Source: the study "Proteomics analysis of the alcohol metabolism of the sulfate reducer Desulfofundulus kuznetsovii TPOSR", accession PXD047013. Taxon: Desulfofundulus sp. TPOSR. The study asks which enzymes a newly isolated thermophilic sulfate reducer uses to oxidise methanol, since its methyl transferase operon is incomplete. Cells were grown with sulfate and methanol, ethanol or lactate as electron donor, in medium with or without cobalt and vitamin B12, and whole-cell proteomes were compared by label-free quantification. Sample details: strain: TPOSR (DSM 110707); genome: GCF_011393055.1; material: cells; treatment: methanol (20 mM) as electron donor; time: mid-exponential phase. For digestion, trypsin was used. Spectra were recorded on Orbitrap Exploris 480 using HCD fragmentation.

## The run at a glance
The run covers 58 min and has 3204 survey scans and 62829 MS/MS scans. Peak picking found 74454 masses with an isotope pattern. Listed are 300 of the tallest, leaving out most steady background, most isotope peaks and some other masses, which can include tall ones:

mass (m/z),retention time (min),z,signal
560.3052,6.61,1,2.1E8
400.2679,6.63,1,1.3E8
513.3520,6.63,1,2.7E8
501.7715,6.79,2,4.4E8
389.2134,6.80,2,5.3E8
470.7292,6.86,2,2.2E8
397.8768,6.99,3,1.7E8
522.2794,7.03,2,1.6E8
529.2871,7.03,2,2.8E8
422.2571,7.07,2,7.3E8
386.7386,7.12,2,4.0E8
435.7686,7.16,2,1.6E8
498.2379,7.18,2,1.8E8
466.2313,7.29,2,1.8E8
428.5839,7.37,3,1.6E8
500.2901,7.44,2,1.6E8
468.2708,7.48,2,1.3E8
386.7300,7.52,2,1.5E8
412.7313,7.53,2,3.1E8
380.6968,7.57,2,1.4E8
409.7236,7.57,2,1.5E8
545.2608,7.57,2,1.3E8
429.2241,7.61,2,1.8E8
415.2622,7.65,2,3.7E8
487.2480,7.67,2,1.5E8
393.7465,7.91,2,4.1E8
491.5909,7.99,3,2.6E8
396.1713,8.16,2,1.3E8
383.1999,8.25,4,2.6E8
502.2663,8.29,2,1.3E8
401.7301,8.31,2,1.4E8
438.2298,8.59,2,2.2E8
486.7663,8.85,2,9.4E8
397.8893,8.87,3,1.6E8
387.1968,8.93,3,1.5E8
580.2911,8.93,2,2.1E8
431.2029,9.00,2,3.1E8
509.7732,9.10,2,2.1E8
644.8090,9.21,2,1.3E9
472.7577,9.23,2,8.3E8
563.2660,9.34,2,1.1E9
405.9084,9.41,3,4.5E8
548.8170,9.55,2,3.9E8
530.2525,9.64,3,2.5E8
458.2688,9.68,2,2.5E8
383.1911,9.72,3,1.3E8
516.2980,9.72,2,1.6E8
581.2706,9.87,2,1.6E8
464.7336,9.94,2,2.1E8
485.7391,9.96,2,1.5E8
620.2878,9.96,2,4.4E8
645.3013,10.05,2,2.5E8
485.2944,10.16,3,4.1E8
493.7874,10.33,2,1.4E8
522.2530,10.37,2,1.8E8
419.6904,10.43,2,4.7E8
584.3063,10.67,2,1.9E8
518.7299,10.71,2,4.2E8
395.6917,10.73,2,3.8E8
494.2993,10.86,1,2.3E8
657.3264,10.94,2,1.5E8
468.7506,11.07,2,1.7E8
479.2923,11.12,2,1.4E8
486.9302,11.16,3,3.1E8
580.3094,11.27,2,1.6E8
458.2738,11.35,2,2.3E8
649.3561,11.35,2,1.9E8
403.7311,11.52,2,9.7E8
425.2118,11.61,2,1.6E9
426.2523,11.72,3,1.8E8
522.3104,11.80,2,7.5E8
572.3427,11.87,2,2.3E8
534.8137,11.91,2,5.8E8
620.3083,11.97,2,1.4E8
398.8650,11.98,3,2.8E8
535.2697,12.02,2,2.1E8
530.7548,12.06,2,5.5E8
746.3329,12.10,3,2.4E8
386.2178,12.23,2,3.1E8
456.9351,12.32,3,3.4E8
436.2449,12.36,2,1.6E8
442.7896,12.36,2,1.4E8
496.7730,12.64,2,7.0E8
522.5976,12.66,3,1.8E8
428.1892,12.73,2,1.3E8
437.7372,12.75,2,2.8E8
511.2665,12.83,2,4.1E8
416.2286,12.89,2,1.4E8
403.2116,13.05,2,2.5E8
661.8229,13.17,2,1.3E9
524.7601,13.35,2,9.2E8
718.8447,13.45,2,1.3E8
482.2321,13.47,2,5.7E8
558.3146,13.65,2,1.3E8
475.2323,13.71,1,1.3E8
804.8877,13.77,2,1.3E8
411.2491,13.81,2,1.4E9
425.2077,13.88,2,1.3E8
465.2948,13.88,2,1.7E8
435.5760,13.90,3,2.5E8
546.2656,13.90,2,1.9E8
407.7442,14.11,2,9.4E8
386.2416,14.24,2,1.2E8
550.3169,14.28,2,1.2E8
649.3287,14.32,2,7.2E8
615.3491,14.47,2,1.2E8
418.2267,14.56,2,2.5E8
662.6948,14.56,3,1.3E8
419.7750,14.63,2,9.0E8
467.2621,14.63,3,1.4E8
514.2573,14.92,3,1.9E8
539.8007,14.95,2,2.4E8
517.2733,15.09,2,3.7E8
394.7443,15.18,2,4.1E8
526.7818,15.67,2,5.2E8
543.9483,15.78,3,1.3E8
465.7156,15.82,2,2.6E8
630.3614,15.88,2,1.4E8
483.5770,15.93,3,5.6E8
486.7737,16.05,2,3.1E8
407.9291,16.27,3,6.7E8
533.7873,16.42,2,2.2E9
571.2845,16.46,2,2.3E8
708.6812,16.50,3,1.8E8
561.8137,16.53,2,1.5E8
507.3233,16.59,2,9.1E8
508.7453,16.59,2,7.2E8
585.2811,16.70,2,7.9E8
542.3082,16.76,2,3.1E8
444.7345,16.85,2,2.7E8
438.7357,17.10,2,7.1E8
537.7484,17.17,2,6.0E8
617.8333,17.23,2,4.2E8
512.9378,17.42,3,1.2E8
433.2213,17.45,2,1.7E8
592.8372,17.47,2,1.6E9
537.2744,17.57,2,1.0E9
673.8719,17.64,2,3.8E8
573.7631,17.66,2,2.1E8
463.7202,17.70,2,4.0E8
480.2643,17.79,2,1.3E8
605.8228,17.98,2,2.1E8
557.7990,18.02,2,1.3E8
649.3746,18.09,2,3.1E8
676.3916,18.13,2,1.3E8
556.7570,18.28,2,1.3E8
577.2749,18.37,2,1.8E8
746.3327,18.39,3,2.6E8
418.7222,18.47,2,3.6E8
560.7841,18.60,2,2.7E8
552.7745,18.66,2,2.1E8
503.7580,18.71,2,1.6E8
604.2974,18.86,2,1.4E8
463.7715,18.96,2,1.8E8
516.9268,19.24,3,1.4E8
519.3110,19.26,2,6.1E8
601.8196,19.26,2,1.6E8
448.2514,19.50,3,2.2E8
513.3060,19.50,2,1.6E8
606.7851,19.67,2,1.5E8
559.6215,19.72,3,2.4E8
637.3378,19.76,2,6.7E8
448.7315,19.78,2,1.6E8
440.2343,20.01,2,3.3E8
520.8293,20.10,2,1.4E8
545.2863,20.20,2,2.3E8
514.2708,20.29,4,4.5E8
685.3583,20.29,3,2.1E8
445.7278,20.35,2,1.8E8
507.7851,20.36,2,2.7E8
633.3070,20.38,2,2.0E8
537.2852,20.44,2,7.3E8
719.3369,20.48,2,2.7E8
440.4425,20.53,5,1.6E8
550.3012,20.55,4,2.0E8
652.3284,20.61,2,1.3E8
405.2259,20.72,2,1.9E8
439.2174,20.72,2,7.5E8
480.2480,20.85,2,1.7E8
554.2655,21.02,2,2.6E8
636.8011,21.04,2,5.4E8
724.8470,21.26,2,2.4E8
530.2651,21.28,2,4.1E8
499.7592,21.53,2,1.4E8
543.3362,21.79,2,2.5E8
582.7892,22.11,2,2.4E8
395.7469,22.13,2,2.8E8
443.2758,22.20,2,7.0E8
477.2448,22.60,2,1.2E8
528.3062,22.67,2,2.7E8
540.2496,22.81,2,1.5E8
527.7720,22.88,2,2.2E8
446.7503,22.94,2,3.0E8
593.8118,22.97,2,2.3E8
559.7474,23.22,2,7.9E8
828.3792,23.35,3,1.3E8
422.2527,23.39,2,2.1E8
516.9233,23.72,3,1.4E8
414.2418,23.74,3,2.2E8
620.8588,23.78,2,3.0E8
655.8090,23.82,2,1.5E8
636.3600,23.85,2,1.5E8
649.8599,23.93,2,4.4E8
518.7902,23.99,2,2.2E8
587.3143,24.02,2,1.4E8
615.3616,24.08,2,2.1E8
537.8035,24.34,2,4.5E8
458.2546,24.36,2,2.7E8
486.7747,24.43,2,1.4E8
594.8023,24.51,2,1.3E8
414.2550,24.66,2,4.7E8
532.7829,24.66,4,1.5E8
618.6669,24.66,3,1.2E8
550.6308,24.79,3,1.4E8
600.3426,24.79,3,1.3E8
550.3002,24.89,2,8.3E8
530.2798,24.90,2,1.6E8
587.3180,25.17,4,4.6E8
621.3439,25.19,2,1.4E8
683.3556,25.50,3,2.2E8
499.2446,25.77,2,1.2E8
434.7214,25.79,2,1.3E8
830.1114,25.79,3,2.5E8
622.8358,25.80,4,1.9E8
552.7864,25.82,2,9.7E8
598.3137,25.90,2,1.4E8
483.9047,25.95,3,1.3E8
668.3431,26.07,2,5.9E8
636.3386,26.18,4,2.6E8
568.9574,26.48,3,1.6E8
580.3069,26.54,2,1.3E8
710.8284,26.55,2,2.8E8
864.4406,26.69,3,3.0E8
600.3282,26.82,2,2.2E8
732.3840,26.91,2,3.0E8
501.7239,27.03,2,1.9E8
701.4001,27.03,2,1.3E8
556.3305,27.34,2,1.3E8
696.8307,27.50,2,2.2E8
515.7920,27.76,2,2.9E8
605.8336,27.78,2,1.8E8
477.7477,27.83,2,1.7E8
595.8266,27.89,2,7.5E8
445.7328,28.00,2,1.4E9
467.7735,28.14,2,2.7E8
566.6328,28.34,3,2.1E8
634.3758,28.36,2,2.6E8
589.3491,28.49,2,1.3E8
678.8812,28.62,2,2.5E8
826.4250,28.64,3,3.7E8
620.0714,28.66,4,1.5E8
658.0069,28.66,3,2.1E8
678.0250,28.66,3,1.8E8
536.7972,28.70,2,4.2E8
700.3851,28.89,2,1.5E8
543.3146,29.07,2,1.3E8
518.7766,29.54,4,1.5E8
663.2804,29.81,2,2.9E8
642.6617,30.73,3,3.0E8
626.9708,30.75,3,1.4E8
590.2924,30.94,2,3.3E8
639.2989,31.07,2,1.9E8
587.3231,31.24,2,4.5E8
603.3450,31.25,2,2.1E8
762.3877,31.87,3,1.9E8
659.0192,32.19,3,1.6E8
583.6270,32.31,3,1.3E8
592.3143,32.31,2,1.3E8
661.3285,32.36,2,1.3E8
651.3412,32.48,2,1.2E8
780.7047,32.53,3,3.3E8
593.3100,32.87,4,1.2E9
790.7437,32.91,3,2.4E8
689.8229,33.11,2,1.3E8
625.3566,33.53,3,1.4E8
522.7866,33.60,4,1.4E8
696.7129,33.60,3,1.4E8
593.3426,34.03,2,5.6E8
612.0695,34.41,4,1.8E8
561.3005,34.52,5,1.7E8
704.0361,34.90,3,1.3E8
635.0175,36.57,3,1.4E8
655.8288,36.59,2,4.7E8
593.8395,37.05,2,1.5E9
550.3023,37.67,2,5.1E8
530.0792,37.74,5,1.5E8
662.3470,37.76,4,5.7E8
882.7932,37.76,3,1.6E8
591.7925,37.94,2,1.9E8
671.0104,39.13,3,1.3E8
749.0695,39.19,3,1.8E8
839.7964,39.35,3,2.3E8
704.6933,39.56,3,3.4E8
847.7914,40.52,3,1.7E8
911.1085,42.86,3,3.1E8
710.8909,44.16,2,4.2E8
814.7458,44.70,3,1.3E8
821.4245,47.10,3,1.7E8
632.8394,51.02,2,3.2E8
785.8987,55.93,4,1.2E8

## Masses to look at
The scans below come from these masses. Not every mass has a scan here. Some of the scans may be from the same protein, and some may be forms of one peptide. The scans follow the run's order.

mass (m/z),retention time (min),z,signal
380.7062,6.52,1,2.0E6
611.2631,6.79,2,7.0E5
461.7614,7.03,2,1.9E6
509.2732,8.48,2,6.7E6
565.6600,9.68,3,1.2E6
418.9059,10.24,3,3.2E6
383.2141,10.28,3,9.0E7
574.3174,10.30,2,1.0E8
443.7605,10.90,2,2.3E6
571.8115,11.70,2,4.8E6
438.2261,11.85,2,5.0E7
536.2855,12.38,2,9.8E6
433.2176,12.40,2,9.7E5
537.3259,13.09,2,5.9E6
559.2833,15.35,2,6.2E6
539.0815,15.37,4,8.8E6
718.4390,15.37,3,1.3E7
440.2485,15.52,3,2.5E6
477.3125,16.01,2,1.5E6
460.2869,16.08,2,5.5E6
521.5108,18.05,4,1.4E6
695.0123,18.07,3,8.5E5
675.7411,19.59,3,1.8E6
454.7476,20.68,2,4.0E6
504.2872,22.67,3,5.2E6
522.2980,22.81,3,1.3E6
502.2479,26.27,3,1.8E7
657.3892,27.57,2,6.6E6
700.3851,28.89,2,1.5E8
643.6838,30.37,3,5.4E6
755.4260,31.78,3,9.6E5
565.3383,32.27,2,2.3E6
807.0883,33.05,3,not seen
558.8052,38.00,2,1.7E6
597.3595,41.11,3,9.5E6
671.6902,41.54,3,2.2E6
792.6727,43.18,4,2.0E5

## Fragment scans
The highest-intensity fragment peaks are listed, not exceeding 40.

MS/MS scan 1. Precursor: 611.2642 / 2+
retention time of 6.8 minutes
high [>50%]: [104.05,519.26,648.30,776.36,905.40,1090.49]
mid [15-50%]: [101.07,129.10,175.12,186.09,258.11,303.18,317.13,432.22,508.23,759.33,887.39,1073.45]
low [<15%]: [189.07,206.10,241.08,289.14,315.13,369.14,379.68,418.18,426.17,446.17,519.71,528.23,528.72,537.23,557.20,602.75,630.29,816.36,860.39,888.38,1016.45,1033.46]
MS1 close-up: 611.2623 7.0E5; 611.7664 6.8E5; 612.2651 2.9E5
Marked peaks: y1 +R 175.12 | y2 +Q 303.18 | y3 +E 432.22 | y4 +S 519.26 | y5 +E 648.30 | y6 +Q 776.36 | y7 +E 905.40 | y8 +Q 1033.46 | y9 +G 1090.49 | b2 +MG 189.07 | b3 +Q 317.13 | b4 +E 446.17 | y5-H2O 630.29 | y6-NH3 759.33 | y6-H2O²⁺ 379.68 | y7-H2O 887.39 | y7-NH3 888.38 | y8-H2O²⁺ 508.23 | y9-NH3 1073.45 | y9-NH3²⁺ 537.23 | b5-NH3 557.20 | a3 289.14 | a4 418.18 | precursor-NH3²⁺ 602.75 | int(GQ) 186.09 | int(QE) 258.11 | int(GQE) 315.13 | immonium Q 101.07 | immonium M 104.05
Plausible peptides:
#1 MGQEQESEQR (prob. 99%)

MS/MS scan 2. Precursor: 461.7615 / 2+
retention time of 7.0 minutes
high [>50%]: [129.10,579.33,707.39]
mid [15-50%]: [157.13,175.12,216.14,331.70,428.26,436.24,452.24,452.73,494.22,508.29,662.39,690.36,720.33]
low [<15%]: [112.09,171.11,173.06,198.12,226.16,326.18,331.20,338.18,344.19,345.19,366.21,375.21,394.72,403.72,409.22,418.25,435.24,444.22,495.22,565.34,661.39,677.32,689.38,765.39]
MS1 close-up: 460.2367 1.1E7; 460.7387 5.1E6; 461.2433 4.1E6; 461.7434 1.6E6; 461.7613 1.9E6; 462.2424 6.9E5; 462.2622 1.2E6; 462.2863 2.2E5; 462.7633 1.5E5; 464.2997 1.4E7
Marked peaks: y1 +R 175.12 | y2 +Y 338.18 | y3 +A 409.22 | y4 +V 508.29 | y5 +A 579.33 | y6 +Q 707.39 | y7²⁺ +K 418.25 | b2 +SK 216.14 | b3 +Q 344.19 | y6-NH3 690.36 | b2-H2O 198.12 | b3-H2O 326.18 | int(AV) 171.11 | immonium R-NH3 112.09
Plausible peptides:
#1 SKQAVAYR (prob. 99%)

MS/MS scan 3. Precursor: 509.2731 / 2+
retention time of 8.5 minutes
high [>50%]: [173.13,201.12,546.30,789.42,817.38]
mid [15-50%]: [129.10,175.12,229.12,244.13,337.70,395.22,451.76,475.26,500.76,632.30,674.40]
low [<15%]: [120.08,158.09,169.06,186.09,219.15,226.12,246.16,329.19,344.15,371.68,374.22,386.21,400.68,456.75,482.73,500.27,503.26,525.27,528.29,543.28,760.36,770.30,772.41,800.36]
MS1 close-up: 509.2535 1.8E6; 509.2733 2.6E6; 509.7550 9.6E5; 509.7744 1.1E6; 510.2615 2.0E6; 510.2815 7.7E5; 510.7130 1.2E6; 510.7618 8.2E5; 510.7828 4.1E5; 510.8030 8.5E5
Marked peaks: y1 +R 175.12 | y2 +A 246.16 | y3 +Q 374.22 | y4 +T 475.26 | y5 +A 546.30 | y6 +K 674.40 | y6²⁺ 337.70 | y7 +D 789.42 | y7²⁺ 395.22 | y8²⁺ +L 451.76 | b2 +DL 229.12 | b3 +D 344.15 | b5 +KA 543.28 | y1-NH3 158.09 | y5-H2O 528.29 | y6-NH3²⁺ 329.19 | y7-H2O²⁺ 386.21 | b5-H2O 525.27 | a2 201.12 | precursor-H2O²⁺ 500.27 | precursor-NH3²⁺ 500.76 | int(DK) 244.13
Plausible peptides:
#1 DLDKATQAR (prob. 99%)

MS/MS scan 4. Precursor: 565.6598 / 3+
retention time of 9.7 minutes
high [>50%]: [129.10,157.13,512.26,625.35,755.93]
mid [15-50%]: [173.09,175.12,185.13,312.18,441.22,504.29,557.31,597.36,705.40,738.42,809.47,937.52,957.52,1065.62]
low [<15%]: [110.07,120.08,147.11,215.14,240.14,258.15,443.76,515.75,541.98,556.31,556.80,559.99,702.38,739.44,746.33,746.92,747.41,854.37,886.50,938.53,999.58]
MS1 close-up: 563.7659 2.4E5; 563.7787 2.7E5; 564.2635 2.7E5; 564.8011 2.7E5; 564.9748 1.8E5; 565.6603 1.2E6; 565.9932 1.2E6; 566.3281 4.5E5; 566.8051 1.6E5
Marked peaks: y1 +R 175.12 | y2 +H 312.18 | y3 +E 441.22 | y4 +A 512.26 | y5 +I 625.35 | y6 +L 738.42 | y7 +A 809.47 | y8 +Q 937.52 | y9 +K 1065.62 | y10²⁺ +K 597.36 | y12²⁺ +SE 705.40 | y13²⁺ +T 755.93 | y13³⁺ 504.29 | y14³⁺ +L 541.98 | b2 +AL 185.13 | b8 886.50 | b8²⁺ 443.76 | y13-H2O²⁺ 746.92 | y13-NH3²⁺ 747.41 | a2 157.13 | precursor-NH3³⁺ 559.99 | int(LT) 215.14 | int(EK-H2O) 240.14 | int(EK) 258.15 | immonium H 110.07
Plausible peptides:
#1 ALTSEKKQALIAEHR (prob. 99%)

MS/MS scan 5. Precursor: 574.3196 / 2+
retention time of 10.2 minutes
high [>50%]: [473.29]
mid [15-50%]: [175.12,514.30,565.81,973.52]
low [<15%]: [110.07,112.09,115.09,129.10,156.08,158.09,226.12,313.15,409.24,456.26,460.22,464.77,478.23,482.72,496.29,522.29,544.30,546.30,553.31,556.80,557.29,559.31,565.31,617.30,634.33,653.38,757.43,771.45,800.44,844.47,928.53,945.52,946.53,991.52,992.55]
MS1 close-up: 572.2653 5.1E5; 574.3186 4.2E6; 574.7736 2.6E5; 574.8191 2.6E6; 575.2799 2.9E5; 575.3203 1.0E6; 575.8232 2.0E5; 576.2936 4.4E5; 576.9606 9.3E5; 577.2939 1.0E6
Marked peaks: y1 +R 175.12 | y4 +PIE 514.30 | y6²⁺ +FR 409.24 | y7²⁺ +K 473.29 | b4 478.23 | b5 +R 634.33 | b7 +PI 844.47 | b8 +E 973.52 | y1-NH3 158.09 | y4-H2O 496.29 | y5-NH3 653.38 | y6-NH3 800.44 | y7-NH3 928.53 | y7-NH3²⁺ 464.77 | y8-NH3²⁺ 522.29 | b3-H2O 313.15 | b4-H2O 460.22 | b5-NH3 617.30 | a8 945.52 | precursor-H2O²⁺ 565.31 | precursor-NH3²⁺ 565.81 | immonium R-NH3 112.09
Plausible peptides:
#1 SDKFRPIER (prob. 99%)

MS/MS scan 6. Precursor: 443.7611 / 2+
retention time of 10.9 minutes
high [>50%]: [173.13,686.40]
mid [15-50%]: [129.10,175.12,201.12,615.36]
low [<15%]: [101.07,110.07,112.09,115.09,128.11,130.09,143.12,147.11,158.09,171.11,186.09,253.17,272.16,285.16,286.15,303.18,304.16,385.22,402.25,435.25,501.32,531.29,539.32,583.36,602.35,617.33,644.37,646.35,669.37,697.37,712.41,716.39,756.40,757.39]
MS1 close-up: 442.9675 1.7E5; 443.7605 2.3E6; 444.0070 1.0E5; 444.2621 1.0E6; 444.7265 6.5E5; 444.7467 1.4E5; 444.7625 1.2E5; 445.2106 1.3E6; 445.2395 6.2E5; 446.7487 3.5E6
Marked peaks: y1 +R 175.12 | y2 +Q 303.18 | y3 +V 402.25 | y4 +V 501.32 | y5 +N 615.36 | y6 +A 686.40 | b2 +TV 201.12 | b3 +A 272.16 | b7 712.41 | y1-NH3 158.09 | y2-NH3 286.15 | y3-NH3 385.22 | y6-NH3 669.37 | a2 173.13 | precursor-NH3²⁺ 435.25 | int(VA-CO) 143.12 | int(VA) 171.11 | int(AN) 186.09 | int(VAN) 285.16 | immonium Q 101.07 | immonium R-NH3 112.09
Plausible peptides:
#1 TVANVVQR (prob. 99%)

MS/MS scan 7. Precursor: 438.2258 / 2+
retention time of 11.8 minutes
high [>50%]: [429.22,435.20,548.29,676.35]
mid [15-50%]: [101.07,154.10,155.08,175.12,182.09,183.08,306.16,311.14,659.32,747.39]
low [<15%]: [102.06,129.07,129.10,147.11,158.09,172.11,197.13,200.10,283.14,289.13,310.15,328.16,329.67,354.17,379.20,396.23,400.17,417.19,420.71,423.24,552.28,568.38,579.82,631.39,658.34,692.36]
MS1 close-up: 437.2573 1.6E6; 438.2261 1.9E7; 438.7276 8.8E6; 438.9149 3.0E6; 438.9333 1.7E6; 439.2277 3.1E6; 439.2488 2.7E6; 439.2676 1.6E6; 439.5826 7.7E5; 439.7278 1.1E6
Marked peaks: y1 +R 175.12 | y2 +M 306.16 | y3 +E 435.20 | y4 +I 548.29 | y5 +Q 676.35 | y6 +A 747.39 | b2 +QA 200.10 | b3 +Q 328.16 | y1-NH3 158.09 | y2-NH3 289.13 | y3-H2O 417.19 | y5-H2O 658.34 | y5-NH3 659.32 | y5-H2O²⁺ 329.67 | b2-H2O 182.09 | b2-NH3 183.08 | b3-H2O 310.15 | b3-NH3 311.14 | b4-H2O 423.24 | b5-H2O 552.28 | a1 101.07 | a2 172.11 | precursor-H2O²⁺ 429.22 | immonium E 102.06
Plausible peptides:
#1 QAQIEMR (prob. 99%)

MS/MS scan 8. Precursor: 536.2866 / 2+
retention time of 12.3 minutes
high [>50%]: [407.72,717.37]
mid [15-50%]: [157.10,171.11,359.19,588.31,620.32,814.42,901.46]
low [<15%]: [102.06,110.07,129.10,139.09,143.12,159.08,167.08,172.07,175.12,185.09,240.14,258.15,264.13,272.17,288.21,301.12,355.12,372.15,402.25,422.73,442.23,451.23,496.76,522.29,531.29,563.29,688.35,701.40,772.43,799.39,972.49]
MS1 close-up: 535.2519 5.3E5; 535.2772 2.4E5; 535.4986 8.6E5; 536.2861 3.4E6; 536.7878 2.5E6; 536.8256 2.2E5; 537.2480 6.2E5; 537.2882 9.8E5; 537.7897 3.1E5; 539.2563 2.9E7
Marked peaks: y1 +R 175.12 | y2 +P 272.17 | y4 +YQ 563.29 | y5 +G 620.32 | y6 +P 717.37 | y6²⁺ 359.19 | y7 +P 814.42 | y7²⁺ 407.72 | y8 +S 901.46 | y8²⁺ 451.23 | y9 +A 972.49 | b2 +VA 171.11 | b3 +S 258.15 | y8-H2O²⁺ 442.23 | b3-H2O 240.14 | a2 143.12 | int(SP-CO) 157.10 | int(AS) 159.08 | int(SP-H2O) 167.08 | int(SP) 185.09
Plausible peptides:
#1 VASPPGYQPR (prob. 99%)

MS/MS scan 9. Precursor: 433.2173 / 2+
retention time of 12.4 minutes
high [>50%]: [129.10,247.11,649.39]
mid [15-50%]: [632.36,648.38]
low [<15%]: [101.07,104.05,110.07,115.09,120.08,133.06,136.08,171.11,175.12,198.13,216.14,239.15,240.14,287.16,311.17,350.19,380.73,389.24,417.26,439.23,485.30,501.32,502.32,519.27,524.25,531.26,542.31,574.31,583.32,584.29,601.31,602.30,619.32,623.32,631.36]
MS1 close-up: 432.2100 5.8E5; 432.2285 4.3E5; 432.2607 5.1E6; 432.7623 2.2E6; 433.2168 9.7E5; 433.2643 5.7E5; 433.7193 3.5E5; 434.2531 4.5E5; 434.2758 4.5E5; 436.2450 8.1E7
Marked peaks: none made
Plausible peptides: no reliable match

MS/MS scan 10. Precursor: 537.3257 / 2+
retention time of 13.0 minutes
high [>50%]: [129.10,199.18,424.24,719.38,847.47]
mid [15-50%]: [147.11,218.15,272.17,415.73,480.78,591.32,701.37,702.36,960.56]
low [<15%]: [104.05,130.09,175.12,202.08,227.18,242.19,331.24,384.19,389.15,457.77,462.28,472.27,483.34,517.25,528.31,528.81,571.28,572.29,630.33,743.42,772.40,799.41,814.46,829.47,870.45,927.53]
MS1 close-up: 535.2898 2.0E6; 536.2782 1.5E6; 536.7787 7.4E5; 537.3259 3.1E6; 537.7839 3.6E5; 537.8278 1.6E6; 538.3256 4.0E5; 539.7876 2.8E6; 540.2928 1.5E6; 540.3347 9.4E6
Marked peaks: y1 +K 147.11 | y2 +A 218.15 | y3 +L 331.24 | y4 +M 462.28 | y5 +E 591.32 | y6 +Q 719.38 | y7 +K 847.47 | y7²⁺ 424.24 | y8 +L 960.56 | y8²⁺ 480.78 | b2 +IL 227.18 | b4 +KQ 483.34 | b6 +EM 743.42 | b8 +LA 927.53 | y1-H2O 129.10 | y1-NH3 130.09 | y6-H2O 701.37 | y6-NH3 702.36 | y7-H2O 829.47 | y7-NH3²⁺ 415.73 | y8-NH3²⁺ 472.27 | a2 199.18 | precursor-NH3²⁺ 528.81 | int(LK) 242.19 | int(QEM) 389.15 | int(KQEM) 517.25 | immonium M 104.05
Plausible peptides:
#1 ILKQEMLAK (prob. 99%)

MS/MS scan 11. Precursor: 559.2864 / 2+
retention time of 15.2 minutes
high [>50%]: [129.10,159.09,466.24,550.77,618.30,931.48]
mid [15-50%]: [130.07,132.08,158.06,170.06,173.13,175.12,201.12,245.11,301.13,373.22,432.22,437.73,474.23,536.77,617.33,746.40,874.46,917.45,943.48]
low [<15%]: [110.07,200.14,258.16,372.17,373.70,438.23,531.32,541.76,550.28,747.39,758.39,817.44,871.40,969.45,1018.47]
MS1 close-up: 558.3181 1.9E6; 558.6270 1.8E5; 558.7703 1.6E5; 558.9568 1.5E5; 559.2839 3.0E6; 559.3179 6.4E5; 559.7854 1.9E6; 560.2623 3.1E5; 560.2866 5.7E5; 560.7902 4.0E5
Marked peaks: y1 +R 175.12 | y3 +QE 432.22 | y4 +W 618.30 | y5 +K 746.40 | y5²⁺ 373.70 | y6 +A 817.44 | y7 +G 874.46 | y7²⁺ 437.73 | y8 +G 931.48 | y8²⁺ 466.24 | b3 +WGG 301.13 | b4 +A 372.17 | precursor-H2O²⁺ 550.28 | precursor-NH3²⁺ 550.77 | int(AK) 200.14 | immonium W 159.09
Plausible peptides:
#1 WGGAKWQER (prob. 99%)

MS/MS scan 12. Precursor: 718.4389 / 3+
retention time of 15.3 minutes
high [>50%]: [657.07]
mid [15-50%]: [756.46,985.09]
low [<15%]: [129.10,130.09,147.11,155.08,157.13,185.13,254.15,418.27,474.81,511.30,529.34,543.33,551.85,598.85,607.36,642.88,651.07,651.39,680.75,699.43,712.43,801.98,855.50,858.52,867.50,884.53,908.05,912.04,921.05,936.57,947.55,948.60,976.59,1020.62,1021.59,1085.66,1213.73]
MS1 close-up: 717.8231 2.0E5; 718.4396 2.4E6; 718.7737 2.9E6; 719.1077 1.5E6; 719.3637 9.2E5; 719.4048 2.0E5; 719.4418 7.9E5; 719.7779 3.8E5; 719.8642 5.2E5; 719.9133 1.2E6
Marked peaks: y1 +K 147.11 | y4 +TGL 418.27 | y7 +PLQ 756.46 | y8 +Q 884.53 | y9 +H 1021.59 | y9²⁺ 511.30 | y14²⁺ 801.98 | y15²⁺ +I 858.52 | y16²⁺ +V 908.05 | y17²⁺ +G 936.57 | y18²⁺ +P 985.09 | y18³⁺ 657.07 | y19²⁺ +A 1020.62 | y19³⁺ 680.75 | b2 +IA 185.13 | b13²⁺ 699.43 | b18²⁺ 947.55 | y1-H2O 129.10 | y1-NH3 130.09 | y8-NH3 867.50 | y18-NH3²⁺ 976.59 | a2 157.13 | precursor-H2O³⁺ 712.43 | int(PGV) 254.15
Plausible peptides:
#1 IAPGVITRKPVHQPLQTGLK (prob. 99%)

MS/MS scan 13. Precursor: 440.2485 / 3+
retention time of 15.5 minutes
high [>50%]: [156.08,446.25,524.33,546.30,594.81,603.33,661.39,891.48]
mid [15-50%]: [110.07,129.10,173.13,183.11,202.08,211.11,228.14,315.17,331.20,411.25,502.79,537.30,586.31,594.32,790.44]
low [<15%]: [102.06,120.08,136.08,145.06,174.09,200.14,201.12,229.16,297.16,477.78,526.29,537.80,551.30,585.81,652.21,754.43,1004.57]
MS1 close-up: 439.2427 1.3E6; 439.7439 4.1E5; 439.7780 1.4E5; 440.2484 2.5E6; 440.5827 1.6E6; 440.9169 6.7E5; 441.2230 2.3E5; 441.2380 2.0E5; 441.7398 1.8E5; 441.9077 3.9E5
Marked peaks: y1 +H 156.08 | y3 +RV 411.25 | y4 +L 524.33 | y5 +H 661.39 | y5²⁺ 331.20 | y6 +E 790.44 | y7 +T 891.48 | y7²⁺ 446.25 | y8 +L 1004.57 | y8²⁺ 502.79 | y9²⁺ +S 546.30 | y10²⁺ +N 603.33 | b2 +IN 228.14 | b3 +S 315.17 | y10-H2O²⁺ 594.32 | y10-NH3²⁺ 594.81 | b2-NH3 211.11 | b3-H2O 297.16 | a2 200.14 | int(SL-CO) 173.13 | int(NS-CO) 174.09 | int(SL-H2O) 183.11 | int(SL) 201.12 | int(NS) 202.08 | immonium E 102.06 | immonium H 110.07
Plausible peptides:
#1 INSLTEHLRVH (prob. 99%)

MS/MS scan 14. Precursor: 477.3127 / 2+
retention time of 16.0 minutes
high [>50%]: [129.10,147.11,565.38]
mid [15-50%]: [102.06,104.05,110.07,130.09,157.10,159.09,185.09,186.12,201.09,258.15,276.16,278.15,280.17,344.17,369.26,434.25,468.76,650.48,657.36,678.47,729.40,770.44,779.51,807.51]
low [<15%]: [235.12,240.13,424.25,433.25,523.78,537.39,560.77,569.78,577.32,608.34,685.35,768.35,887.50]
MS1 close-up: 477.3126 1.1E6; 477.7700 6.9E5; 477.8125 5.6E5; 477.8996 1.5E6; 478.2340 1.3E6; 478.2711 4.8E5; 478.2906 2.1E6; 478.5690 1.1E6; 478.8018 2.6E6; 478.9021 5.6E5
Marked peaks: y1 +K 147.11 | y2 +E 276.16 | b3 +RVI 369.26 | b5 +PV 565.38 | b6 +L 678.47 | b7 +E 807.51 | y1-H2O 129.10 | y1-NH3 130.09 | y2-H2O 258.15 | a5 537.39 | a6 650.48 | a7 779.51 | immonium E 102.06
Plausible peptides:
#1 RVIPVLEK (prob. 80%)
#2 anything else (prob. 20%)

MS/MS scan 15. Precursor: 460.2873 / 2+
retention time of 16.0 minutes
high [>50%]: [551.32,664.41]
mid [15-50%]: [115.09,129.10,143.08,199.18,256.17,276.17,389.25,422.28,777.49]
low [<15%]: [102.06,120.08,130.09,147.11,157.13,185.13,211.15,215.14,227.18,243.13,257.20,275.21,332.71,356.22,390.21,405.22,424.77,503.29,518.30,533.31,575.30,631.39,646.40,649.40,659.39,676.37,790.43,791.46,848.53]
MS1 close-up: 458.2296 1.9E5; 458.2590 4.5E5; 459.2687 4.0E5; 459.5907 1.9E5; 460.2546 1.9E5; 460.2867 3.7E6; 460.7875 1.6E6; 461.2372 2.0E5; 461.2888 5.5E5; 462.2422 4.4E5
Marked peaks: y1 +K 147.11 | y2 +K 275.21 | y3 +F 422.28 | y4 +E 551.32 | y5 +I 664.41 | y5²⁺ 332.71 | y6 +I 777.49 | y6²⁺ 389.25 | y7 +A 848.53 | y7²⁺ 424.77 | b2 +AA 143.08 | b3 +I 256.17 | y1-H2O 129.10 | y1-NH3 130.09 | y2-H2O 257.20 | y4-H2O 533.31 | y5-H2O 646.40 | a2 115.09 | int(AI-CO) 157.13 | int(AI) 185.13 | int(II-CO) 199.18 | int(IE-CO) 215.14 | int(II) 227.18 | int(IE) 243.13 | int(FK) 276.17 | int(IIE) 356.22 | int(IEF) 390.21 | int(EFK) 405.22 | int(IIEF) 503.29 | int(IEFK) 518.30 | immonium E 102.06 | immonium F 120.08
Plausible peptides:
#1 AAIIEFKK (prob. 99%)

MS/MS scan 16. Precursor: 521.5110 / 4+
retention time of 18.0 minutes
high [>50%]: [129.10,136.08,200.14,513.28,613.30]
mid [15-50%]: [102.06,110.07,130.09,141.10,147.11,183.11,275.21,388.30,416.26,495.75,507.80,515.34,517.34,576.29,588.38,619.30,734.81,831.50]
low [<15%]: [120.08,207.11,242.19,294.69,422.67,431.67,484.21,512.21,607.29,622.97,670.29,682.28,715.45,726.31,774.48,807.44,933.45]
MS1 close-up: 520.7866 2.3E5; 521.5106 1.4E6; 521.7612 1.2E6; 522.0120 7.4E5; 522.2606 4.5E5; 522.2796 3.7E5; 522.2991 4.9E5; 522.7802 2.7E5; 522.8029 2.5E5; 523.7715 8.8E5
Marked peaks: y1 +K 147.11 | y2 +K 275.21 | y3 +I 388.30 | y4 +E 517.34 | y5 +A 588.38 | y5²⁺ 294.69 | y7 +SV 774.48 | y8 +G 831.50 | y15³⁺ 576.29 | y16³⁺ +E 619.30 | y1-H2O 129.10 | y1-NH3 130.09 | a2 200.14 | int(IK) 242.19 | immonium E 102.06 | immonium H 110.07 | immonium Y 136.08
Plausible peptides:
#1 NIEDDHLDHYGSVAEIKK (prob. 99%)

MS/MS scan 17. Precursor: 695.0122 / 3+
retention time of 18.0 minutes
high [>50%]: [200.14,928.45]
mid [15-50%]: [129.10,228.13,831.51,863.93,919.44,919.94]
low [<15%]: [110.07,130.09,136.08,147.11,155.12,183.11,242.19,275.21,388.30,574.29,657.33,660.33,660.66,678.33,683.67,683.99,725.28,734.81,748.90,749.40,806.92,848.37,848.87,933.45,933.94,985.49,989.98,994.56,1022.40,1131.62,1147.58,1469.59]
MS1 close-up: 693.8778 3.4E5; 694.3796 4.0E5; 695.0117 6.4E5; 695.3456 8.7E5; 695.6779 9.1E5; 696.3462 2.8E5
Same neutral mass as scan 16, at another charge and at about the same time. Shared peaks include scan 16's y1, y2, y3 and y8.
Marked peaks: y1 +K 147.11 | y2 +K 275.21 | y3 +I 388.30 | y8 831.51 | y9 +Y 994.56 | y10 +H 1131.62 | y13²⁺ +HLD 748.90 | y15²⁺ +DD 863.93 | y16²⁺ +E 928.45 | b2 +NI 228.13 | b15²⁺ 848.37 | y1-H2O 129.10 | y1-NH3 130.09 | y16-H2O²⁺ 919.44 | y16-NH3²⁺ 919.94 | a2 200.14 | int(IK) 242.19 | immonium H 110.07 | immonium Y 136.08 | b15²⁺ isotope 848.87
Plausible peptides:
#1 NIEDDHLDHYGSVAEIKK (prob. 99%)

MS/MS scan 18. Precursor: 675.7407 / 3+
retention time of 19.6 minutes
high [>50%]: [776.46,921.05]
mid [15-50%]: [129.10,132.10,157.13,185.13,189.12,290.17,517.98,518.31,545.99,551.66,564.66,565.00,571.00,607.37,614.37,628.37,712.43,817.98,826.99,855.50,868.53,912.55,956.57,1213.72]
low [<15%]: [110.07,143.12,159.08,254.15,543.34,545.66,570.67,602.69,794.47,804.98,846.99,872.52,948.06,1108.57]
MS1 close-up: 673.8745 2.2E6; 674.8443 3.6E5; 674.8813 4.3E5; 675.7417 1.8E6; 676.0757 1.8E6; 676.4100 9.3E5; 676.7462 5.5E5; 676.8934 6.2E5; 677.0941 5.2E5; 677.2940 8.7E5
Against scan 12, this peptide measures about 128.09 Da lighter. The peaks in common include that scan's b2. Shifted by that mass, divided by the ion's charge: scan 12's y4 to 290.17 (y3 here), y7 to 628.37 (y6 here), y15²⁺ to 794.47 (y14²⁺ here), y17²⁺ to 872.52 (y16²⁺ here), y18²⁺ to 921.05 (y17²⁺ here).
Marked peaks: y1 +L 132.10 | y2 +G 189.12 | y3 +T 290.17 | y6 +PLQ 628.37 | y14²⁺ 794.47 | y16²⁺ +GV 872.52 | y17²⁺ +P 921.05 | y17³⁺ 614.37 | y18²⁺ +A 956.57 | b2 +IA 185.13 | b16²⁺ 868.53 | a2 157.13 | int(PGV) 254.15 | immonium H 110.07
Plausible peptides:
#1 IAPGVITRKPVHQPLQTGL (prob. 90%)

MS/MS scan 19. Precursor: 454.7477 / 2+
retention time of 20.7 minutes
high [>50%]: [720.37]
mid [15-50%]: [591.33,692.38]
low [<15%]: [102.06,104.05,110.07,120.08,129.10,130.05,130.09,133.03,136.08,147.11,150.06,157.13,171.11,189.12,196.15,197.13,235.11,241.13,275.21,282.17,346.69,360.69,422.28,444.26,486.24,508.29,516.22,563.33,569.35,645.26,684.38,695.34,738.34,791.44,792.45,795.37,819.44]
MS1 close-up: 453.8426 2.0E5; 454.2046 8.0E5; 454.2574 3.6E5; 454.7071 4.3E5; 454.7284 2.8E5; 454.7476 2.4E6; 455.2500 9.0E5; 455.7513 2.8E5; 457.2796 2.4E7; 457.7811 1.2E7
Marked peaks: y2 +VA 189.12 | b4 444.26 | b5 +F 591.33 | b6 +E 720.37 | b6²⁺ 360.69 | b7 +V 819.44 | y2-H2O 171.11 | b2-NH3 241.13 | a5 563.33 | a6 692.38 | a7 791.44 | int(SF) 235.11 | immonium E 102.06 | immonium F 120.08
Plausible peptides:
#1 TRVSFEVA (prob. 95%)

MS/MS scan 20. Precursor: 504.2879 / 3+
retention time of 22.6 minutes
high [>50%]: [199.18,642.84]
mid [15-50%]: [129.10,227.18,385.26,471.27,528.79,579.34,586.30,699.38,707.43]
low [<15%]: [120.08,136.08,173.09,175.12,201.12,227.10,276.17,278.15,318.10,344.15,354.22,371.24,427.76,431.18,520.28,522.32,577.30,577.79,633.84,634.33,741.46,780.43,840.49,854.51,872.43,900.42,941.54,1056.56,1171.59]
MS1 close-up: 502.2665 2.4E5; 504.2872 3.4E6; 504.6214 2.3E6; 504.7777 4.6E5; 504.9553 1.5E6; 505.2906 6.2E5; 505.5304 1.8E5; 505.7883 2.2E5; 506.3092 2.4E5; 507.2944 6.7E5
Marked peaks: y1 +R 175.12 | y3 +PL 385.26 | y4 +H 522.32 | y5 +G 579.34 | y6 +K 707.43 | y6²⁺ 354.22 | y7 +F 854.51 | y7²⁺ 427.76 | y8 +S 941.54 | y8²⁺ 471.27 | y9 +D 1056.56 | y9²⁺ 528.79 | y10 +D 1171.59 | y10²⁺ 586.30 | y11²⁺ +L 642.84 | y12²⁺ +L 699.38 | b2 +IL 227.18 | y10-H2O²⁺ 577.30 | y10-NH3²⁺ 577.79 | y11-H2O²⁺ 633.84 | y11-NH3²⁺ 634.33 | a2 199.18 | int(FK) 276.17 | int(DDS) 318.10 | int(LDD) 344.15 | int(LDDS) 431.18 | immonium F 120.08
Plausible peptides:
#1 ILLDDSFKGHPLR (prob. 99%)

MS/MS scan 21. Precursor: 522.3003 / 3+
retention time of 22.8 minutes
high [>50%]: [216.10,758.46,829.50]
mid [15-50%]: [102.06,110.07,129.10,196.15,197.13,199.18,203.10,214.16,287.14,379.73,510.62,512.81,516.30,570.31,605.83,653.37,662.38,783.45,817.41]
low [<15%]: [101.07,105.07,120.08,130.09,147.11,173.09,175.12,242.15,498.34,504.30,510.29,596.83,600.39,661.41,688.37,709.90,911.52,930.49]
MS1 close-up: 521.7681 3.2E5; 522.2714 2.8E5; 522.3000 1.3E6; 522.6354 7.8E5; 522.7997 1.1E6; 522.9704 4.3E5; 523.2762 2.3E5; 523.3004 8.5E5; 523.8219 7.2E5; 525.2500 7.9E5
Marked peaks: y1 +K 147.11 | y6 783.45 | y7 +Q 911.52 | y8²⁺ +L 512.81 | y9²⁺ +D 570.31 | y10²⁺ +A 605.83 | y11²⁺ +L 662.38 | b2 +QI 242.15 | b12²⁺ 709.90 | y1-H2O 129.10 | y1-NH3 130.09 | y8-NH3²⁺ 504.30 | y10-H2O²⁺ 596.83 | y11-H2O²⁺ 653.37 | a1 101.07 | a2 214.16 | precursor-H2O³⁺ 516.30 | immonium E 102.06 | immonium H 110.07
Plausible peptides:
#1 QILADLQTIREHK (prob. 99%)

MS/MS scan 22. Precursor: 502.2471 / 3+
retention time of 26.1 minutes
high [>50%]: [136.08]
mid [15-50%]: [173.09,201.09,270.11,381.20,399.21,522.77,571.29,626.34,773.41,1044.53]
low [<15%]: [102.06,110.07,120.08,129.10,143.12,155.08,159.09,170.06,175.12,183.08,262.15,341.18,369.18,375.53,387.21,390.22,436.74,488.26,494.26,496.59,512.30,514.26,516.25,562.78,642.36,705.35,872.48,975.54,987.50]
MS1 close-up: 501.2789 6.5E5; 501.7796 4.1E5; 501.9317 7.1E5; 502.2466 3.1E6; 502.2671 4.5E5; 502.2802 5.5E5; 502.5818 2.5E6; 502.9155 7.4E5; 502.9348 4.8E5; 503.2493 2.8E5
Marked peaks: y1 +R 175.12 | y2 +S 262.15 | y3 +H 399.21 | y4 +L 512.30 | y5 +N 626.34 | y6 +F 773.41 | y6²⁺ 387.21 | y7 +V 872.48 | y7²⁺ 436.74 | y8 +D 987.50 | y8²⁺ 494.26 | y9 +G 1044.53 | y9²⁺ 522.77 | y10²⁺ +P 571.29 | b2 +EA 201.09 | y3-H2O 381.20 | y9-NH3²⁺ 514.26 | y10-NH3²⁺ 562.78 | b2-H2O 183.08 | a1 102.06 | a2 173.09 | int(PG) 155.08 | int(PGD) 270.11 | int(PGDV) 369.18 | int(PGDVF) 516.25 | immonium H 110.07 | immonium F 120.08 | immonium Y 136.08
Plausible peptides:
#1 EAYPGDVFNLHSR (prob. 99%)

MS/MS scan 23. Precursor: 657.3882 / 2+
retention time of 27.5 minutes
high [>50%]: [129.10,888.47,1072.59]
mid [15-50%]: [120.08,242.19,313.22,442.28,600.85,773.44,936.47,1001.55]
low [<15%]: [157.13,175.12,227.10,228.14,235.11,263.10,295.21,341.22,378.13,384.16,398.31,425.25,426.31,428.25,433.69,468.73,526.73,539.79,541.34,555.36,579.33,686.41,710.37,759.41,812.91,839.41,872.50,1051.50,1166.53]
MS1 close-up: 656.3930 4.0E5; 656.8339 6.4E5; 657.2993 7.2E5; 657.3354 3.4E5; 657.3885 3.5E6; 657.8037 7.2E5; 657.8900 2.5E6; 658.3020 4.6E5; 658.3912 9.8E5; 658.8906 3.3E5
Marked peaks: y1 +R 175.12 | y4 +PIG 442.28 | y5 +I 555.36 | y6 +M 686.41 | y7 +S 773.44 | y8 +D 888.47 | y9 +I 1001.55 | y10 +A 1072.59 | y11²⁺ +K 600.85 | b2 +LK 242.19 | b3 +A 313.22 | b4 +I 426.31 | b5 +D 541.34 | b7 +SM 759.41 | b8 +I 872.50 | y4-NH3 425.25 | b3-H2O 295.21 | a4 398.31 | int(KAID) 428.25
Plausible peptides:
#1 LKAIDSMIPIGR (prob. 99%)

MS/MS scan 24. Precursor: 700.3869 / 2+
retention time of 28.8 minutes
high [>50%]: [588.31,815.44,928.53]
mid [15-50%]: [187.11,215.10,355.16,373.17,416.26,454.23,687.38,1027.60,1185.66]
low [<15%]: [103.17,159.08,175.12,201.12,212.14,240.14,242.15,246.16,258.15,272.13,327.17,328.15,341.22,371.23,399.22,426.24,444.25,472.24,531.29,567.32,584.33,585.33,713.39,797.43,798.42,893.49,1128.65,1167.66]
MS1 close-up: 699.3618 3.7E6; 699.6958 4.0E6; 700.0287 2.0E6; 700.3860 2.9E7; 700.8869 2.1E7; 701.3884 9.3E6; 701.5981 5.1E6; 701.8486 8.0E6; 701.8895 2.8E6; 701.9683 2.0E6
Marked peaks: y1 +R 175.12 | y2 +A 246.16 | y4 +GI 416.26 | y5 +D 531.29 | y6 +G 588.31 | y7 +V 687.38 | y8 +Q 815.44 | y9 +I 928.53 | y10 +V 1027.60 | y11 +T 1128.65 | y12 +G 1185.66 | b2 +DV 215.10 | b3 +G 272.13 | b4 +T 373.17 | b5 +V 472.24 | b6 +I 585.33 | b7 +Q 713.39 | y8-H2O 797.43 | y8-NH3 798.42 | y8-H2O²⁺ 399.22 | y12-H2O 1167.66 | y12-H2O²⁺ 584.33 | b4-H2O 355.16 | b5-H2O 454.23 | b6-H2O 567.32 | a2 187.11 | a5 444.25 | int(GT) 159.08 | int(TV) 201.12 | int(VGT-H2O) 240.14 | int(IQ) 242.15 | int(VGT) 258.15 | int(VIQ) 341.22 | int(GTVI) 371.23
Plausible peptides:
#1 DVGTVIQVGDGIAR (prob. 99%)

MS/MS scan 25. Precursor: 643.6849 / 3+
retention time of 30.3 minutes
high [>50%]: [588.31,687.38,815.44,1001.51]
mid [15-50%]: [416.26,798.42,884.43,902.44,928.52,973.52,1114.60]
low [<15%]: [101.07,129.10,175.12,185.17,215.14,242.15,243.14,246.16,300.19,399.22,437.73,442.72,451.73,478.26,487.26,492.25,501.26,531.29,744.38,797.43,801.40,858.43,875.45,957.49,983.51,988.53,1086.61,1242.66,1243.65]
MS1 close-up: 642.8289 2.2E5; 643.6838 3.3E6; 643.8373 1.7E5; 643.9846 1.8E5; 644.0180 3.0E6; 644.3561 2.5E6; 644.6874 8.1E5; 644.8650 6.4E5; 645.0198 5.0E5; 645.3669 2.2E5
Compared with scan 24, this peptide measures about 529.27 Da heavier. The peaks in common include that scan's y1, y2, y4, y5, y6, y7, y8 and y9. Shifted by that mass: scan 24's b2 to 744.38 (b6 here), b3 to 801.40 (b7 here), b4 to 902.44 (b8 here), b5 to 1001.51 (b9 here), b6 to 1114.60 (b10 here).
Marked peaks: y1 +R 175.12 | y2 +A 246.16 | y4 +GI 416.26 | y5 +D 531.29 | y6 +G 588.31 | y7 +V 687.38 | y8 +Q 815.44 | y9 +I 928.52 | b2 +IE 243.14 | b6 744.38 | b7 +G 801.40 | b8 +T 902.44 | b8²⁺ 451.73 | b9 +V 1001.51 | b9²⁺ 501.26 | b10 +I 1114.60 | b11 +Q 1242.66 | y8-H2O 797.43 | y8-NH3 798.42 | y8-H2O²⁺ 399.22 | b8-H2O 884.43 | b8-H2O²⁺ 442.72 | b9-H2O 983.51 | b9-H2O²⁺ 492.25 | a2 215.14 | a9 973.52 | a10 1086.61 | int(IQ) 242.15 | immonium Q 101.07
Plausible peptides:
#1 IEMRDVGTVIQVGDGIAR (prob. 99%)

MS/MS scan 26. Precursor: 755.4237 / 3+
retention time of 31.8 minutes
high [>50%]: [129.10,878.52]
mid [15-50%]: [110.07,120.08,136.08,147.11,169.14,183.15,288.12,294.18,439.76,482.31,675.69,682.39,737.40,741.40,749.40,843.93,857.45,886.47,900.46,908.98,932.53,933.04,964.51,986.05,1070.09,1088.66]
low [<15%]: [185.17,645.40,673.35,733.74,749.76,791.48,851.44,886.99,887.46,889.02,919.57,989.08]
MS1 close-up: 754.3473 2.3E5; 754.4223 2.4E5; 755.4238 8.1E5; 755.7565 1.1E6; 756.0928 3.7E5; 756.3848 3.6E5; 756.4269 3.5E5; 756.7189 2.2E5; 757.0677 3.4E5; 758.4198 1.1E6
Marked peaks: y1 +K 147.11 | y2 +F 294.18 | y7 791.48 | y8 +K 919.57 | y11²⁺ +EKL 645.40 | y15²⁺ 889.02 | y16²⁺ +S 932.53 | y17²⁺ +L 989.08 | b3 +TGE 288.12 | b12²⁺ 673.35 | b13²⁺ +K 737.40 | b18²⁺ 986.05 | y1-H2O 129.10 | precursor-NH3³⁺ 749.76 | immonium F 120.08 | y16²⁺ isotope 933.04
Plausible peptides:
#1 TGELSKETEEKLKAAIIEFK (prob. 90%)

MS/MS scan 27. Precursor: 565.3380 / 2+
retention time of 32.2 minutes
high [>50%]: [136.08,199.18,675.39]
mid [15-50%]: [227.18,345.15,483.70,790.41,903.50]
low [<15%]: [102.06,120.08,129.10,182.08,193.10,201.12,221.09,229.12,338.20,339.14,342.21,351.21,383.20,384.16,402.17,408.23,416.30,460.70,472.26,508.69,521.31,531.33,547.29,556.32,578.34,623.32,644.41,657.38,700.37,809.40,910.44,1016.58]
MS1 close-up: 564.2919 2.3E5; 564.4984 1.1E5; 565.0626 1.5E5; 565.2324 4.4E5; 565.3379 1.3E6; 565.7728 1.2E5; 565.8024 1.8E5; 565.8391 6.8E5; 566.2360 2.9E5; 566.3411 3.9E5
Marked peaks: y3 +FGK 351.21 | y4 +G 408.23 | y5 +I 521.31 | y6 +G 578.34 | y7 +P 675.39 | y7²⁺ 338.20 | y8 +D 790.41 | y9 +I 903.50 | y10 +I 1016.58 | b2 +II 227.18 | y1-H2O 129.10 | a2 199.18 | int(ID-CO) 201.12 | int(ID) 229.12 | int(IID) 342.21 | int(IDPG) 383.20 | int(PGIGF) 472.26 | immonium F 120.08
Plausible peptides:
#1 IIIDPGIGFGK (prob. 99%)

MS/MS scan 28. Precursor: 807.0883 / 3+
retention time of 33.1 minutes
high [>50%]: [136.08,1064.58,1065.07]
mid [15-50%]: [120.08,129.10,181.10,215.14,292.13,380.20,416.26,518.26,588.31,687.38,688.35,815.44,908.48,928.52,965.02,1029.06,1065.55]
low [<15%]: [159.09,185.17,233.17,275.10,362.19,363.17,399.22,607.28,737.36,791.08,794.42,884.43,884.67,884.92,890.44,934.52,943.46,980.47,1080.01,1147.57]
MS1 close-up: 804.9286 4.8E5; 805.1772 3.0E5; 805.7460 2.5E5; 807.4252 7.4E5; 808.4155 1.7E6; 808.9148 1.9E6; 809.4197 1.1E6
Against scan 25, this peptide measures about 490.21 Da heavier. The peaks in common include scan 25's y4, y6, y7, y8 and y9.
Marked peaks: y4 416.26 | y6 +GD 588.31 | y7 +V 687.38 | y8 +Q 815.44 | y9 +I 928.52 | y17²⁺ 908.48 | y18²⁺ +I 965.02 | y19²⁺ +Q 1029.06 | y20²⁺ +A 1064.58 | b2 +YQ 292.13 | b3 +A 363.17 | y8-H2O²⁺ 399.22 | b2-NH3 275.10 | b13-H2O²⁺ 737.36 | immonium Y 136.08
Plausible peptides:
#1 YQAQIEMRDVGTVIQVGDGIAR (prob. 90%)

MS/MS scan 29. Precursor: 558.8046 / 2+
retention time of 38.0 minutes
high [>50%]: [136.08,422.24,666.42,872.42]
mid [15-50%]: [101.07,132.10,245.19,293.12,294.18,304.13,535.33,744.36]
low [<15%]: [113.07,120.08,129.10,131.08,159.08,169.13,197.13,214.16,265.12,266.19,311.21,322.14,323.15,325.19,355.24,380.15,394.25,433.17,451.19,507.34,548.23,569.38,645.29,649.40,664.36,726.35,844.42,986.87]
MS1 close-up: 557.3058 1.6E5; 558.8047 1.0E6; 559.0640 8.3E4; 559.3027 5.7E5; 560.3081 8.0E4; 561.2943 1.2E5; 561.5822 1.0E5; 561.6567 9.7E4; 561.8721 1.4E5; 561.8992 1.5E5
Marked peaks: y1 +L 132.10 | y2 +L 245.19 | y6 666.42 | b2 +AS 159.08 | b3 +Y 322.14 | b4 +E 451.19 | b5 +P 548.23 | b6 +P 645.29 | b7 +V 744.36 | b8 +Q 872.42 | y3-H2O 355.24 | y6-NH3 649.40 | b3-H2O 304.13 | b7-H2O 726.35 | a2 131.08 | a8 844.42 | int(PV-CO) 169.13 | int(PV) 197.13 | int(YE-CO) 265.12 | int(YE) 293.12 | int(PPV) 294.18 | int(PVQ) 325.19 | int(SYE) 380.15 | int(PPVQ) 422.24 | int(PPVQL) 535.33 | immonium Q 101.07 | immonium Y 136.08
Plausible peptides:
#1 ASYEPPVQLL (prob. 99%)

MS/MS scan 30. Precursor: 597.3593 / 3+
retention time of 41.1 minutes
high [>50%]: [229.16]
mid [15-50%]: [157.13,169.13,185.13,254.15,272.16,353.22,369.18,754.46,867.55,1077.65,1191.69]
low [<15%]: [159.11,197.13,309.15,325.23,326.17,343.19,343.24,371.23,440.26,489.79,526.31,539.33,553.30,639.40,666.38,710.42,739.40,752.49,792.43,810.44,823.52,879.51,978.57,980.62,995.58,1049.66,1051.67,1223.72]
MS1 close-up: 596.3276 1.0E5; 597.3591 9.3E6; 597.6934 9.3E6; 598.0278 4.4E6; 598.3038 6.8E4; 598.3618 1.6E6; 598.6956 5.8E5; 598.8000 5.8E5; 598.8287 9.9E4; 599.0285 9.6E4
Marked peaks: y2 +PL 229.16 | y7 754.46 | y8 +I 867.55 | y9 +L 980.62 | y10 +A 1051.67 | y12 +GD 1223.72 | y14²⁺ +PV 710.42 | b2 +IA 185.13 | b3 +S 272.16 | b4 +V 371.23 | b8 739.40 | b9 +A 810.44 | y3-NH3 326.17 | b3-H2O 254.15 | b4-H2O 353.22 | b9-H2O 792.43 | b14-NH3²⁺ 666.38 | a2 157.13 | int(VP-CO) 169.13 | int(VP) 197.13 | int(PVGD) 369.18 | int(PVGDAL) 553.30
Plausible peptides:
#1 IASVPVGDALIGRVVNPL (prob. 99%)

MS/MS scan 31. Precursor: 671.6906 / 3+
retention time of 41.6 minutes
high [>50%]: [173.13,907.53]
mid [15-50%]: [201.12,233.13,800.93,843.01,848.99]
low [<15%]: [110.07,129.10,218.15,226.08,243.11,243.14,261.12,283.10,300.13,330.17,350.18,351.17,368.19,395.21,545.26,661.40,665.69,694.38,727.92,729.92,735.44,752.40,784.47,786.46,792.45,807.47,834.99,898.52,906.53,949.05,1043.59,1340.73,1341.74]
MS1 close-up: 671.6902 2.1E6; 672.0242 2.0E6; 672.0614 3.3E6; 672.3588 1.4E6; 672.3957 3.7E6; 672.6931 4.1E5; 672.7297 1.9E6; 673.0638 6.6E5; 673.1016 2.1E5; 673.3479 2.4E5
Marked peaks: y2 +AK 218.15 | y6 694.38 | y7 +L 807.47 | y8 +V 906.53 | y9 +H 1043.59 | y12 +PAE 1340.73 | y13²⁺ +Y 752.40 | y14²⁺ +P 800.93 | b2 +QN 243.11 | b3 +G 300.13 | y1-H2O 129.10 | y2-NH3 201.12 | y3-NH3 330.17 | b2-NH3 226.08 | b3-NH3 283.10 | b4-H2O 395.21 | b10-H2O²⁺ 545.26 | precursor-H2O³⁺ 665.69 | immonium H 110.07 | y12 isotope 1341.74
Plausible peptides:
#1 QNGLPYPAEHVLAYLEAK (prob. 99%)

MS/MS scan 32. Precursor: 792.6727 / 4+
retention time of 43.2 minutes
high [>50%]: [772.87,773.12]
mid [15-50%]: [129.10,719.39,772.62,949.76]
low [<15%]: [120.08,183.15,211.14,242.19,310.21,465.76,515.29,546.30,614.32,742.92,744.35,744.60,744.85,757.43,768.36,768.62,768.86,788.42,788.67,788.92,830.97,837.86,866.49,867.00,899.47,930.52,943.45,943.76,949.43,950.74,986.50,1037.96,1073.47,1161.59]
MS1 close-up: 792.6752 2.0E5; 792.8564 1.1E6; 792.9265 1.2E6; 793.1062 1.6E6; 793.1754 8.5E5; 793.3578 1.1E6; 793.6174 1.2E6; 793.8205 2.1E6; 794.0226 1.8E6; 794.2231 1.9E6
Marked peaks: y5 546.30 | y11 1161.59 | b13²⁺ 757.43 | b14²⁺ +F 830.97 | b15²⁺ +A 866.49 | b16²⁺ +Q 930.52 | precursor-NH3⁴⁺ 788.42 | immonium F 120.08 | precursor-NH3⁴⁺ isotope 788.67 | precursor-NH3⁴⁺ 2nd isotope 788.92 | b15²⁺ isotope 867.00
Plausible peptides:
#1 LRLDLAQYRELAAFAQFGSDLDKATQAR (prob. 60%)
#2 anything else (prob. 40%)

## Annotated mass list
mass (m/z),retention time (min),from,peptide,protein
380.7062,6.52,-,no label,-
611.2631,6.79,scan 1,MGQEQESEQR,Ornithine carbamoyltransferase (A0A1M6J1M7)
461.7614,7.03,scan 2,SKQAVAYR,atpA
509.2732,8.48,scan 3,DLDKATQAR,atpA
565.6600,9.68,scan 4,ALTSEKKQALIAEHR,rpsO
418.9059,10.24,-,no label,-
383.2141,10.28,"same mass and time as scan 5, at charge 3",SDKFRPIER,atpA
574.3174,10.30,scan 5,SDKFRPIER,atpA
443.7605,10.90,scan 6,TVANVVQR,atpA
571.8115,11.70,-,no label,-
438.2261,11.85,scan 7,QAQIEMR,atpA
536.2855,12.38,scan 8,VASPPGYQPR,Ornithine carbamoyltransferase (A0A1M6J1M7)
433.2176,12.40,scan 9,no label,-
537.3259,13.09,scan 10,ILKQEMLAK,Dihydropteroate synthase (A0A1M6DY68)
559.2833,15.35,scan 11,WGGAKWQER,NADH-quinone oxidoreductase subunit C (A0A1M6KVJ9)
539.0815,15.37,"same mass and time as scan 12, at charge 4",IAPGVITRKPVHQPLQTGLK,atpA
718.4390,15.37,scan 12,IAPGVITRKPVHQPLQTGLK,atpA
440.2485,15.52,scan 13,INSLTEHLRVH,rpsO
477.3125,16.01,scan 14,RVIPVLEK (uncertain),"Dihydropteroate synthase (A0A1M6DY68), if the peptide is right"
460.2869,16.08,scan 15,AAIIEFKK,atpA
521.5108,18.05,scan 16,NIEDDHLDHYGSVAEIKK,murC
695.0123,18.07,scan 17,NIEDDHLDHYGSVAEIKK,murC
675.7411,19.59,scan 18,IAPGVITRKPVHQPLQTGL,atpA
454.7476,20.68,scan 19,TRVSFEVA,Ornithine carbamoyltransferase (A0A1M6J1M7)
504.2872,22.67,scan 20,ILLDDSFKGHPLR,NADH-quinone oxidoreductase subunit C (A0A1M6KVJ9)
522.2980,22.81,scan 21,QILADLQTIREHK,Ornithine carbamoyltransferase (A0A1M6J1M7)
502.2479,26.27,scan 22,EAYPGDVFNLHSR,atpA
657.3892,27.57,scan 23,LKAIDSMIPIGR,atpA
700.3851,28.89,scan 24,DVGTVIQVGDGIAR,atpA
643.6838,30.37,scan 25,IEMRDVGTVIQVGDGIAR,atpA
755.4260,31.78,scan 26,TGELSKETEEKLKAAIIEFK,atpA
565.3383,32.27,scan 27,IIIDPGIGFGK,Dihydropteroate synthase (A0A1M6DY68)
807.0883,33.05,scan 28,YQAQIEMRDVGTVIQVGDGIAR,atpA
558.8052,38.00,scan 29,ASYEPPVQLL,NADH-quinone oxidoreductase subunit C (A0A1M6KVJ9)
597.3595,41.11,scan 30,IASVPVGDALIGRVVNPL,atpA
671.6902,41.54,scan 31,QNGLPYPAEHVLAYLEAK,"NADH-FMN oxidoreductase RutF, flavin reductase (DIM6/NTAB) family (A0A1M6G5Z1)"
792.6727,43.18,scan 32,LRLDLAQYRELAAFAQFGSDLDKATQAR (uncertain),"atpA, if the peptide is right"

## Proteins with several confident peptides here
- Scans 1, 8, 19 and 21: 4 peptides of Ornithine carbamoyltransferase (SAMN02745219_02488, A0A1M6J1M7, Desulfofundulus thermosubterraneus). These scans cover residues 60-67, 138-150, 184-193 and 235-244 of its 311 residues.
- Scans 2, 3, 5, 6, 7, 12, 15, 18, 22, 23, 24, 25, 26, 28 and 30: 15 peptides of ATP synthase subunit alpha (atpA, A0A1M6HP06, Desulfofundulus thermosubterraneus). These scans cover residues 17-38, 98-115, 127-165, 208-215, 268-275, 288-300, 405-413 and 482-502 of its 509 residues. Scan 32 may belong here too.
- Scans 4 and 13: 2 peptides of Small ribosomal subunit protein uS15 (rpsO, A0A1M6B5L7, Desulfofundulus thermosubterraneus). These scans cover residues 2-16 and 36-46 of its 89 residues.
- Scans 10 and 27: 2 peptides of Dihydropteroate synthase (SAMN02745219_01051, A0A1M6DY68, Desulfofundulus thermosubterraneus). These scans cover residues 54-62 and 301-311 of its 404 residues. Scan 14 may belong here too.
- Scans 11, 20 and 29: 3 peptides of NADH-quinone oxidoreductase subunit C (SAMN02745219_02981, A0A1M6KVJ9, Desulfofundulus thermosubterraneus). These scans cover residues 2-11, 102-110 and 130-142 of its 152 residues.